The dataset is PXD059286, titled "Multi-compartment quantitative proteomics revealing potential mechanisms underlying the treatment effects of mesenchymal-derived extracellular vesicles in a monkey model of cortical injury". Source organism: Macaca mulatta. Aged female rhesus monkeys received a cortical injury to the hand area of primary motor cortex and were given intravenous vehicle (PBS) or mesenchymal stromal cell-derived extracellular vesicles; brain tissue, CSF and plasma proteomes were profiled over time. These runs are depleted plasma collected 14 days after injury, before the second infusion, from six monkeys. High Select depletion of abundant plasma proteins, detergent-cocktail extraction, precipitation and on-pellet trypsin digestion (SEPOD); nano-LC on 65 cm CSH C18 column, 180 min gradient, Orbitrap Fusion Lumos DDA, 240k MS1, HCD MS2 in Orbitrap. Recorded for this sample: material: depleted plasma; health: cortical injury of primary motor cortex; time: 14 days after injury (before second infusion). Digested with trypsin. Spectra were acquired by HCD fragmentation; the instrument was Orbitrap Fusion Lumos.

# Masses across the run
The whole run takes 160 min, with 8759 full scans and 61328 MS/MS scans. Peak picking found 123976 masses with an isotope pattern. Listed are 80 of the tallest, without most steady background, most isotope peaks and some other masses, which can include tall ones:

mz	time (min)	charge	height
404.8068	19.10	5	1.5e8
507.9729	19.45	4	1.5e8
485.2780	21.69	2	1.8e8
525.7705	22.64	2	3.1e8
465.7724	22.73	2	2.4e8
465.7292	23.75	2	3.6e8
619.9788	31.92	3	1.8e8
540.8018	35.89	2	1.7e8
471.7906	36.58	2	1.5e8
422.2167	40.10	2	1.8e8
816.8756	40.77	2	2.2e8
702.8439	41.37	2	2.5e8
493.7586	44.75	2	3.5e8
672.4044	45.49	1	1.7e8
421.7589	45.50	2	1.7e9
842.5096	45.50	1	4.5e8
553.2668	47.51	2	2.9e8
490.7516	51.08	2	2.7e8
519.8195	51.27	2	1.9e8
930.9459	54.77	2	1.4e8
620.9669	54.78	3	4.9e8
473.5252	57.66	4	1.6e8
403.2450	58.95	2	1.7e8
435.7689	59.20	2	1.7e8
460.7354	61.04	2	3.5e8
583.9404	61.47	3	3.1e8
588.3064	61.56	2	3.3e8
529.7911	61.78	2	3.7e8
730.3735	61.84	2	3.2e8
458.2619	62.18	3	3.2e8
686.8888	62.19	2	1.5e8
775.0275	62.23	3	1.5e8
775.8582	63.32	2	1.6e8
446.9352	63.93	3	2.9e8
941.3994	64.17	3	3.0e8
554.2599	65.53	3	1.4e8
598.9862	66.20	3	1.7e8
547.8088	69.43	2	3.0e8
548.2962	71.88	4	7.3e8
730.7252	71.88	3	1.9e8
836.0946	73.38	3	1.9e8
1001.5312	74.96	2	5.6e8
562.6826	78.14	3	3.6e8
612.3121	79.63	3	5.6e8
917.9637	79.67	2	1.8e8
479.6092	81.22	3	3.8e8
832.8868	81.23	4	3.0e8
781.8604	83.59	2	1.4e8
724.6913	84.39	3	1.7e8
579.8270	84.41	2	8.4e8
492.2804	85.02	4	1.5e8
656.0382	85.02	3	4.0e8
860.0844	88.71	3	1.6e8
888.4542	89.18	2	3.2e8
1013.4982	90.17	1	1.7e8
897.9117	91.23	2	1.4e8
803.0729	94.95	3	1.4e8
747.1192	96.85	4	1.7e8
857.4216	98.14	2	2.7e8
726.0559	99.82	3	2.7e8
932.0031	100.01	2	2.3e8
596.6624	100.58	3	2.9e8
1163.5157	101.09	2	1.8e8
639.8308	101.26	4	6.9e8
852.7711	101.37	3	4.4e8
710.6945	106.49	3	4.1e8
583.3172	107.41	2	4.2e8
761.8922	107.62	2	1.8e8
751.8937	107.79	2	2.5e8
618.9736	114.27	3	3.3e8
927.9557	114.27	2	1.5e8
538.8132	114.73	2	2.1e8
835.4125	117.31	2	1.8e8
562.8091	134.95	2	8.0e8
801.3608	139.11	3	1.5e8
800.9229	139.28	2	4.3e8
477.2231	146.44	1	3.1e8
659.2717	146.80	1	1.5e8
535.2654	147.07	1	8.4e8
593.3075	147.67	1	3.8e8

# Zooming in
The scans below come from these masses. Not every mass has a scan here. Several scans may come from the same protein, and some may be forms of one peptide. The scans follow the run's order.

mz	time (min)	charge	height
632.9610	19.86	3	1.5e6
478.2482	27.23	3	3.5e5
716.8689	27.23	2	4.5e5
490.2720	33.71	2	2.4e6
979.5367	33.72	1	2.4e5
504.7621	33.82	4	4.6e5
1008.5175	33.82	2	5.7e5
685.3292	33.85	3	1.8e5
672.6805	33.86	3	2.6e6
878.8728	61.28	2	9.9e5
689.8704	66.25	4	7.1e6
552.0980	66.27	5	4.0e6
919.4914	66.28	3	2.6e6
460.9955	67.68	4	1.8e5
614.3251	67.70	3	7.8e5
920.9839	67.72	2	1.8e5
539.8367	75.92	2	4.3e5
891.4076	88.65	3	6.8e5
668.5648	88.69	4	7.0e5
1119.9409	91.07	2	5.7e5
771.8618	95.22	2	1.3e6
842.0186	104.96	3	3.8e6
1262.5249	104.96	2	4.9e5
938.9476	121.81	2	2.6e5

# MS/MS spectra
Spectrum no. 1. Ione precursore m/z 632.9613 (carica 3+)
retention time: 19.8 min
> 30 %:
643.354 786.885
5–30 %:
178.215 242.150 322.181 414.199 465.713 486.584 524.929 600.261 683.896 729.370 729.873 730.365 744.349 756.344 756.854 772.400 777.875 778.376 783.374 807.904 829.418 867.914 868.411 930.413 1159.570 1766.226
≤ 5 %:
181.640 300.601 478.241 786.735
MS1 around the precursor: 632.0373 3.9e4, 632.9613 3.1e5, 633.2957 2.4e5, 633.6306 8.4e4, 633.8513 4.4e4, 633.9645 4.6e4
Likeliest peptide: unknown

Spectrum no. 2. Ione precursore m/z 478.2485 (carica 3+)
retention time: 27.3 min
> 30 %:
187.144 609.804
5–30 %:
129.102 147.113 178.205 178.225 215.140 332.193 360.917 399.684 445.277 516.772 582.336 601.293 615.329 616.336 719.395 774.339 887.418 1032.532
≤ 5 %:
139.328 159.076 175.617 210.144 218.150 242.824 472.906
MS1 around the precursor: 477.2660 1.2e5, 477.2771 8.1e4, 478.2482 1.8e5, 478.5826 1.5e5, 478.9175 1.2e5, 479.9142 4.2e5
Likeliest peptide: TIGEGQQHHLGGAK
Estimated probability: 0.99
From: Fibrinogen gamma chain (FGG, F6UZ20)
Peaks accounted for:
y1 147.113
y2 218.150
y4 332.193
y5 445.277
y6 582.336
y7 719.395
y10 1032.532
y10++ 516.772
y12++ 609.804
b2 215.140
y1-H2O 129.102
y12-NH3++ 601.293
a2 187.144

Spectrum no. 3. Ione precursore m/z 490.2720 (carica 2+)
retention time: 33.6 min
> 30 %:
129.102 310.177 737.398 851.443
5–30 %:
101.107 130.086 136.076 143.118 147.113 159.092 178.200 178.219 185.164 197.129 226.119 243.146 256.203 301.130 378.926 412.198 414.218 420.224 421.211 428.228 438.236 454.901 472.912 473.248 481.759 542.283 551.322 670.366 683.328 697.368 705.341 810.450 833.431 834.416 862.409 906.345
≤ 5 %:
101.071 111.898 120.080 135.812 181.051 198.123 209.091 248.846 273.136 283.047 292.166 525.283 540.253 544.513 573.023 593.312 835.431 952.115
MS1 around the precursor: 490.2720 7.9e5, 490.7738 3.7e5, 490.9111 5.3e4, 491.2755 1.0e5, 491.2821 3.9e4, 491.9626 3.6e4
Likeliest peptide: KNWIQYK
Estimated probability: 0.99
From: Fibrinogen gamma chain (FGG, F6UZ20)
Peaks accounted for:
y1 147.113
y2 310.177
y3 438.236
y4 551.322
y5 737.398
y6 851.443
b2 243.146
b5 670.366
b6 833.431
y1-H2O 129.102
y1-NH3 130.086
y2-H2O 292.166
y3-H2O 420.224
y3-NH3 421.211
y6-NH3 834.416
b2-NH3 226.119
b3-NH3 412.198
b4-NH3 525.283
a1 101.107
precursor-NH3++ 481.759
internal-NW-CO 273.136
internal-NW 301.130
internal-WIQ 428.228
immonium Q 101.071
immonium Y 136.076
immonium W 159.092

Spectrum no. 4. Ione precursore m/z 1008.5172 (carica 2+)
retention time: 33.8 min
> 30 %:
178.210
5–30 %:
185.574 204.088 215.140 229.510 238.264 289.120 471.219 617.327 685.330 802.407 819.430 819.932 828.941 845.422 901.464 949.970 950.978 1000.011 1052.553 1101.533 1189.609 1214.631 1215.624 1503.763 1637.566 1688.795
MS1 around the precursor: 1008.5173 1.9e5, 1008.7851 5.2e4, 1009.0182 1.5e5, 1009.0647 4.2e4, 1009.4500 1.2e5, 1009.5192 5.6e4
Likeliest peptide: LTIGEGQQHHLGGAKQAGDV
Estimated probability: 0.90
From: Fibrinogen gamma chain (FGG, F6UZ20)
Peaks accounted for:
y6 617.327
y9 802.407
y11 1052.553
y12 1189.609
y17 1688.795
b2 215.140
b10 1101.533
b11 1214.631
b19++ 949.970
y5-H2O 471.219
b16-H2O++ 819.430
b16-NH3++ 819.932
precursor-NH3++ 1000.011
b11 isotope 1215.624

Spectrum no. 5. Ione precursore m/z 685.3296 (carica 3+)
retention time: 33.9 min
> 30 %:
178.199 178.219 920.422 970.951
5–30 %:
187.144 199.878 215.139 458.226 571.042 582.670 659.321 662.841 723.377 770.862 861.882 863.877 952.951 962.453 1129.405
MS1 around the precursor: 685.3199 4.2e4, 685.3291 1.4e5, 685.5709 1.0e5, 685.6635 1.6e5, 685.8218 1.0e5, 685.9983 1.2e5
Likeliest peptide: LTIGEGQQHHLGGAKQAGDV with a calcium ion in place of two protons (+37.947 Da); the site is not settled
Estimated probability: 0.40
Next best: something unlisted 0.60
From: Fibrinogen gamma chain (FGG, F6UZ20), if the peptide is right
Peaks accounted for:
y14++ 723.377
y17++ 863.877
y18++ 920.422
y19++ 970.951
b2 215.139
y19-NH3++ 962.453
a2 187.144

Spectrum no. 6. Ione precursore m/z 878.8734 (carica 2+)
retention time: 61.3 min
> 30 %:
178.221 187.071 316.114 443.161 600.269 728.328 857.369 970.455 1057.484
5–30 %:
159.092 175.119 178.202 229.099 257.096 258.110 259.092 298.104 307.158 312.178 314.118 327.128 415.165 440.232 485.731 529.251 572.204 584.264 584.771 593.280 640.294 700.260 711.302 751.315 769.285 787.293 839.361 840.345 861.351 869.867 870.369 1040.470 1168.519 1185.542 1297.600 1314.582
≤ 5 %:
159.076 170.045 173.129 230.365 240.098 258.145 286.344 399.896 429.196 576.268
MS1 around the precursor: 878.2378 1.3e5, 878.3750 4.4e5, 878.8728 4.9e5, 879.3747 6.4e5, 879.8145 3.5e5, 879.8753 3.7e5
Likeliest peptide: C(+39.99)LGEEQSLEQC(+57.02)QHR
Estimated probability: 0.75
Next best: something unlisted 0.25
From: CD5 molecule like (CD5L, A0A5F8AC66), if the peptide is right
Peaks accounted for:
y1 175.119
y2 312.178
y3 440.232
y4 600.269
y5 728.328
y6 857.369
y7 970.455
y7++ 485.731
y8 1057.484
y8++ 529.251
y9 1185.542
y9++ 593.280
y10 1314.582
b2 257.096
b3 314.118
b4 443.161
b5 572.204
b6 700.260
b7 787.293
y5-NH3 711.302
y6-H2O 839.361
y6-NH3 840.345
y8-NH3 1040.470
y9-NH3 1168.519
y9-H2O++ 584.264
y9-NH3++ 584.771
b7-H2O 769.285
a2 229.099
a4 415.165
precursor-H2O++ 869.867
precursor-NH3++ 870.369
internal-GE-CO 159.076
internal-GE 187.071
internal-EQ-H2O 240.098
internal-EQ 258.110
internal-EE 259.092
internal-GEE-H2O 298.104
internal-GEE 316.114
internal-LGEE 429.196

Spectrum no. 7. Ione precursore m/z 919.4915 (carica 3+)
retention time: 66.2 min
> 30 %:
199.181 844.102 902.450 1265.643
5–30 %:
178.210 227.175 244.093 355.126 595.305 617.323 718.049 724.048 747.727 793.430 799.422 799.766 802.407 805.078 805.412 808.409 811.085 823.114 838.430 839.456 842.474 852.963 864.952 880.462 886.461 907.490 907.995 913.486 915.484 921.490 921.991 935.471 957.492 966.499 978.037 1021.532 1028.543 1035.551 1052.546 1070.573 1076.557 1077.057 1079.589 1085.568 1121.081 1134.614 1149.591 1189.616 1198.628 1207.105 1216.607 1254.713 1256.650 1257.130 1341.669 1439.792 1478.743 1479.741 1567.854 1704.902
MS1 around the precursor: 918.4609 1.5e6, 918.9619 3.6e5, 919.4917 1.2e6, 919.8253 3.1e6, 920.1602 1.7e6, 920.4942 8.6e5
Compared with scan 4, this peptide measures about 740.43 Da heavier. Shared peaks include scan 4's y6, y9, y11 and y12.
Likeliest peptide: IIPFNRLTIGEGQQHHLGGAKQAGDV
Estimated probability: 0.90
From: Fibrinogen gamma chain (FGG, F6UZ20)
Peaks accounted for:
y6 617.323
y9 802.407
y10 915.484
y11 1052.546
y12 1189.616
y12++ 595.305
y24++ 1265.643
y24+++ 844.102
b2 227.175
b11 1254.713
b13 1439.792
b14 1567.854
b15 1704.902
b15++ 852.963
b16++ 921.490
b17++ 978.037
b20++ 1070.573
b21++ 1134.614
b22++ 1198.628
y24-H2O++ 1256.650
y24-NH3++ 1257.130
a2 199.181
precursor-H2O+++ 913.486
internal-GEG 244.093
b16++ isotope 921.991

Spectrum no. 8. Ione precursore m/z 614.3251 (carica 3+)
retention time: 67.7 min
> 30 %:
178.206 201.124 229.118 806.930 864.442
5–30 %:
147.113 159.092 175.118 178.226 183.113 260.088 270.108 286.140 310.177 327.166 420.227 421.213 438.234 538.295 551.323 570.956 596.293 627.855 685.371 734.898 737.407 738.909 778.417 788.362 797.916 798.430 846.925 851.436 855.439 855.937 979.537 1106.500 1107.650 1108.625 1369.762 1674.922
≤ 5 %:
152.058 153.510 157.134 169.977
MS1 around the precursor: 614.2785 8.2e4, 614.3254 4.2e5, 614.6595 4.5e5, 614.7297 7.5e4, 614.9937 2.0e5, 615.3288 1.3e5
Relative to scan 3, this peptide measures about 861.42 Da heavier. Shared peaks include that scan's y1, y2, y3, y4, y5 and y6.
Likeliest peptide: LDGSVDFKKNWIQYK
Estimated probability: 0.99
From: Fibrinogen gamma chain (FGG, F6UZ20)
Peaks accounted for:
y1 147.113
y2 310.177
y3 438.234
y4 551.323
y5 737.407
y6 851.436
y7 979.537
y9++ 627.855
y10++ 685.371
y11++ 734.898
y12++ 778.417
y13++ 806.930
y14++ 864.442
b2 229.118
b3 286.140
y3-H2O 420.227
y3-NH3 421.213
y13-H2O++ 797.916
y14-H2O++ 855.439
y14-NH3++ 855.937
a2 201.124
internal-DGS 260.088
immonium W 159.092

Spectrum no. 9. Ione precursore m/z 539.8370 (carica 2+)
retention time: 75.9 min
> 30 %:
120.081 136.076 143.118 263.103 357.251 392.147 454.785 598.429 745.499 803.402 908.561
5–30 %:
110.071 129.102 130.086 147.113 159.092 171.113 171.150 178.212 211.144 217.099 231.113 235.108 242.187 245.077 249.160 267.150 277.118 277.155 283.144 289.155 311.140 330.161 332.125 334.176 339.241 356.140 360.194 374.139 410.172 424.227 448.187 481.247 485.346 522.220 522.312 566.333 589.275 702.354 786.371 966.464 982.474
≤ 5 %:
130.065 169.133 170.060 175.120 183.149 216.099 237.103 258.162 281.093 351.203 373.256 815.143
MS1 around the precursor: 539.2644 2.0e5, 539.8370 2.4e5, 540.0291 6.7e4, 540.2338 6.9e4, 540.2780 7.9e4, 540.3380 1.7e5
Likeliest peptide: GLYFIKPLK
Estimated probability: 0.99
From: Fibrinogen gamma chain (FGG, F6UZ20)
Peaks accounted for:
y1 147.113
y3 357.251
y4 485.346
y5 598.429
y6 745.499
y6++ 373.256
y7 908.561
y7++ 454.785
b2 171.113
b3 334.176
b4 481.247
y1-H2O 129.102
y1-NH3 130.086
y2-H2O 242.187
y3-H2O 339.241
a2 143.118
internal-PL-CO 183.149
internal-PL 211.144
internal-LY-CO 249.160
internal-LY 277.155
internal-YF-CO 283.144
internal-YF 311.140
internal-LYF 424.227
immonium F 120.081
immonium Y 136.076

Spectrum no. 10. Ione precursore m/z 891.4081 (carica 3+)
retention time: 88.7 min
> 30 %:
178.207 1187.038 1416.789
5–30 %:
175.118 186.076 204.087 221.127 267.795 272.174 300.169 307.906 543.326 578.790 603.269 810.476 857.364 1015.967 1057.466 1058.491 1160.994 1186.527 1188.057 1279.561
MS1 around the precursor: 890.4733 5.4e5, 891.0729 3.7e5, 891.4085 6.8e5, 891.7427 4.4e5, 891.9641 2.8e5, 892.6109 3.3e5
Likeliest peptide: IWLDDVRC(+57.02)LGEEQSLEQC(+57.02)QHR at M+1
Estimated probability: 0.60
Next best: IWLDDVRC(+57.02)LGEEQ(+0.98)SLEQC(+57.02)QHR 0.25; something unlisted 0.15
From: CD5 molecule like (CD5L, A0A5F8AC66)
Peaks accounted for (top candidate):
y1 175.118
y6 857.364
y8 1057.466
y19++ 1186.527
y20++ 1279.561
b2 300.169
b8 1058.491
a2 272.174
y19++ isotope 1187.038

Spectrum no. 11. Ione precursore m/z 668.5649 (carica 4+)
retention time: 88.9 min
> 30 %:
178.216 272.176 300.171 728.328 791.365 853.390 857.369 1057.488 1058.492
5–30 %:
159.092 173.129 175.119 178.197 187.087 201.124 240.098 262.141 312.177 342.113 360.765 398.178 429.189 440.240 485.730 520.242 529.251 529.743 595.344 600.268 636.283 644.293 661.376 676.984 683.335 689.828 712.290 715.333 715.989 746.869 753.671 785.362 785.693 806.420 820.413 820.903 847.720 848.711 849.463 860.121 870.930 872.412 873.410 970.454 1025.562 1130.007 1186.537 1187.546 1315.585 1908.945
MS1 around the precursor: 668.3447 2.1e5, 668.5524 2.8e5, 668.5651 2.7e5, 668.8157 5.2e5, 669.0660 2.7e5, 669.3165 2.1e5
Likeliest peptide: IWLDDVRC(+57.02)LGEEQSLEQC(+57.02)QHR
Estimated probability: 0.99
From: CD5 molecule like (CD5L, A0A5F8AC66)
Peaks accounted for:
y1 175.119
y2 312.177
y3 440.240
y4 600.268
y5 728.328
y6 857.369
y6++ 429.189
y7 970.454
y7++ 485.730
y8 1057.488
y8++ 529.251
y16+++ 676.984
y17+++ 715.333
y18++ 1130.007
y18+++ 753.671
y19++ 1186.537
y19+++ 791.365
y20+++ 853.390
b2 300.171
y8-H2O++ 520.242
a2 272.176
internal-SL-CO 173.129
internal-SL 201.124
immonium W 159.092
y8 isotope 1058.492

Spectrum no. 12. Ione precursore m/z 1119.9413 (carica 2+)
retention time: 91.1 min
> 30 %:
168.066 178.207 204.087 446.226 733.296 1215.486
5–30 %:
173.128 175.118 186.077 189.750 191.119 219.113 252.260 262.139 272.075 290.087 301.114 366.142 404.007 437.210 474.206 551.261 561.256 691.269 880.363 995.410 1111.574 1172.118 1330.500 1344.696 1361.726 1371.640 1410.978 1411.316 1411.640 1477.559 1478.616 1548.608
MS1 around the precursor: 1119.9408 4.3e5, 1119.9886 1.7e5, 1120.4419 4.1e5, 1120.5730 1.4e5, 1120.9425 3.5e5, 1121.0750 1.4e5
Likeliest peptide: FAGGDAGDAFDGYDFGDDPSDK
Estimated probability: 0.99
From: Fibrinogen gamma chain (FGG, F6UZ20)
Peaks accounted for:
y2 262.139
y4 446.226
y5 561.256
y7 733.296
y8 880.363
y9 995.410
y11 1215.486
y12 1330.500
y13 1477.559
y14 1548.608
b2 219.113
b8 691.269
a2 191.119
internal-AGGD 301.114

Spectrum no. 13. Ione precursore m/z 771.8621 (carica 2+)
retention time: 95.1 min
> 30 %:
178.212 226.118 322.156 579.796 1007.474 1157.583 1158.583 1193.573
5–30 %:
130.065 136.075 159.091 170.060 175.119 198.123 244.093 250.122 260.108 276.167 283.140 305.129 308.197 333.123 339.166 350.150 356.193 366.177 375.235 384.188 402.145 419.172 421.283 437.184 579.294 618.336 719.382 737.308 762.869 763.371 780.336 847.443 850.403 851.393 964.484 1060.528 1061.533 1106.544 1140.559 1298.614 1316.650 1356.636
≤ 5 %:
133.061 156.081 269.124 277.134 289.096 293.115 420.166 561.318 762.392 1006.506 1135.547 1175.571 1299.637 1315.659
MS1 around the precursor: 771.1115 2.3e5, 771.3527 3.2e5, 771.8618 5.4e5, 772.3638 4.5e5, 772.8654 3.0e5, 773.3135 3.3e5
Likeliest peptide: WYSVC(+57.02)QTGWSLR
Estimated probability: 0.99
From: CD5 molecule like (CD5L, A0A5F8AC66)
Peaks accounted for:
y1 175.119
y3 375.235
y4 561.318
y5 618.336
y6 719.382
y7 847.443
y8 1007.474
y9 1106.544
y10 1193.573
y11 1356.636
b2 350.150
b3 437.184
y10-H2O 1175.571
b3-H2O 419.172
a2 322.156
immonium Y 136.075
immonium W 159.091

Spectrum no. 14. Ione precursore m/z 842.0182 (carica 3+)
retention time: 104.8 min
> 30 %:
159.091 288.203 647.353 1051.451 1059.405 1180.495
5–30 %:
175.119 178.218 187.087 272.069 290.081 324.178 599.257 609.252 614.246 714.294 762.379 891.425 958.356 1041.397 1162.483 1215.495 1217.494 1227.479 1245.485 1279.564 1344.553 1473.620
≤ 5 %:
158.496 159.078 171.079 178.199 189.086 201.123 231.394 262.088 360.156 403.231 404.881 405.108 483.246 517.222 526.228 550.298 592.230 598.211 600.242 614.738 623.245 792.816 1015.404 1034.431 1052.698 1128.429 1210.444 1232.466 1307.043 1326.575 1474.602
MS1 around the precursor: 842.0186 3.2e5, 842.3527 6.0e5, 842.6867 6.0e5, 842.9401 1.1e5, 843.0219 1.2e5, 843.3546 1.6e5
Likeliest peptide: STC(+57.02)IHDEDTWVEC(+57.02)EDPFDLR
Estimated probability: 0.99
From: CD5 molecule like (CD5L, A0A5F8AC66)
Peaks accounted for:
y1 175.119
y2 288.203
y3 403.231
y4 550.298
y5 647.353
y5++ 324.178
y6 762.379
y7 891.425
y8 1051.451
y8++ 526.228
y9 1180.495
y10 1279.564
b2 189.086
b5 599.257
b6 714.294
b8 958.356
b9 1059.405
b10 1245.485
b10++ 623.245
b11 1344.553
y8-NH3 1034.431
y8-H2O++ 517.222
y9-H2O 1162.483
b2-H2O 171.079
b9-H2O 1041.397
b10-H2O 1227.479
b10-H2O++ 614.246
a10 1217.494
internal-TC(+57.02) 262.088
internal-EC(+57.02)-H2O 272.069
internal-EC(+57.02) 290.081
internal-DPF 360.156
internal-C(+57.02)ED 405.108
immonium W 159.091

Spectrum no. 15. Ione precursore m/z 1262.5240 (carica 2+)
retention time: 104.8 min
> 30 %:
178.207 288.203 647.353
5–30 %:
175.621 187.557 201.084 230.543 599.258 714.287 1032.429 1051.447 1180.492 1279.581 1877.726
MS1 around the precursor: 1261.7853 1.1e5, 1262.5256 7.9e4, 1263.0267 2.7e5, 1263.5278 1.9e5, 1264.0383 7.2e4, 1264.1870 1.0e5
The same neutral mass as scan 14, at another charge and at about the same time. The peaks in common include that scan's b5, b6, y2, y5, y8, y9 and y10.
Likeliest peptide: STC(+57.02)IHDEDTWVEC(+57.02)EDPFDLR
Estimated probability: 0.90
From: CD5 molecule like (CD5L, A0A5F8AC66)
Peaks accounted for:
y2 288.203
y5 647.353
y8 1051.447
y9 1180.492
y10 1279.581
b5 599.258
b6 714.287
b15 1877.726

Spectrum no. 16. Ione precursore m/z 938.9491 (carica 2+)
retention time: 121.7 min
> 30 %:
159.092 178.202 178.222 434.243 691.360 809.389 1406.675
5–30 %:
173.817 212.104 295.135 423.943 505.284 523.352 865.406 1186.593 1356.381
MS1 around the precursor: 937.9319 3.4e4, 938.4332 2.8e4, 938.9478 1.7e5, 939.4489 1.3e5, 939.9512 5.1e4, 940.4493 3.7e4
Likeliest peptide: ASTPNGYDN(-17.03)GIIWATWK
Estimated probability: 0.35
Next best: something unlisted 0.65
From: Fibrinogen gamma chain (FGG, F6UZ20), if the peptide is right
Peaks accounted for:
y3 434.243
y4 505.284
y5 691.360
y10 1186.593
y12 1406.675
y14++ 809.389
internal-PN 212.104
immonium W 159.092

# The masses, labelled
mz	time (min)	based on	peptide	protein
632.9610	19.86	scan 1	unlabelled	-
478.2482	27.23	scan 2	TIGEGQQHHLGGAK	FGG
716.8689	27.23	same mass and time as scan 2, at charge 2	TIGEGQQHHLGGAK	FGG
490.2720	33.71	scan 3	KNWIQYK	FGG
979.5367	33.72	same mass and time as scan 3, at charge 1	KNWIQYK	FGG
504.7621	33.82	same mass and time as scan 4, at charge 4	LTIGEGQQHHLGGAKQAGDV	FGG
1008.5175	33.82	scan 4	LTIGEGQQHHLGGAKQAGDV	FGG
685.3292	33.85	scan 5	LTIGEGQQHHLGGAKQAGDV and a calcium ion in place of two protons (+37.947 Da), position not fixed by the fragments (only a guess)	FGG, if the peptide is right
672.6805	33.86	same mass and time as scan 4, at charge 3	LTIGEGQQHHLGGAKQAGDV	FGG
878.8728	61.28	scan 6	C(+39.99)LGEEQSLEQC(+57.02)QHR (uncertain)	CD5L, if the peptide is right
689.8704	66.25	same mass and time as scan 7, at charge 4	IIPFNRLTIGEGQQHHLGGAKQAGDV	FGG
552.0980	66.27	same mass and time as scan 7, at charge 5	IIPFNRLTIGEGQQHHLGGAKQAGDV	FGG
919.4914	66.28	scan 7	IIPFNRLTIGEGQQHHLGGAKQAGDV	FGG
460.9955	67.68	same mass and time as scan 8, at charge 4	LDGSVDFKKNWIQYK	FGG
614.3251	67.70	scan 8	LDGSVDFKKNWIQYK	FGG
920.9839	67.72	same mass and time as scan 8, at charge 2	LDGSVDFKKNWIQYK	FGG
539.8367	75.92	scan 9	GLYFIKPLK	FGG
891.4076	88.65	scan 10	IWLDDVRC(+57.02)LGEEQSLEQC(+57.02)QHR at M+1 (uncertain)	CD5L
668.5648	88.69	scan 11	IWLDDVRC(+57.02)LGEEQSLEQC(+57.02)QHR	CD5L
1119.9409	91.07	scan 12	FAGGDAGDAFDGYDFGDDPSDK	FGG
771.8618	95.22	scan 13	WYSVC(+57.02)QTGWSLR	CD5L
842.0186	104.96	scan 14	STC(+57.02)IHDEDTWVEC(+57.02)EDPFDLR	CD5L
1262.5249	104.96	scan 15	STC(+57.02)IHDEDTWVEC(+57.02)EDPFDLR	CD5L
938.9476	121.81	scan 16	ASTPNGYDN(-17.03)GIIWATWK (only a guess)	FGG, if the peptide is right

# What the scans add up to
- Scans 2, 3, 4, 7, 8, 9 and 12: 7 peptides of Fibrinogen gamma chain (FGG, F6UZ20). These scans cover residues 191-199, 224-238, 307-328 and 412-437 of its 437 residues. Scans 5 and 16 may belong here too.
- Scans 10, 11, 13, 14 and 15: 3 peptides of CD5 molecule like (CD5L, A0A5F8AC66). These scans cover residues 159-170, 226-245 and 308-328 of its 361 residues. Scan 6 may belong here too.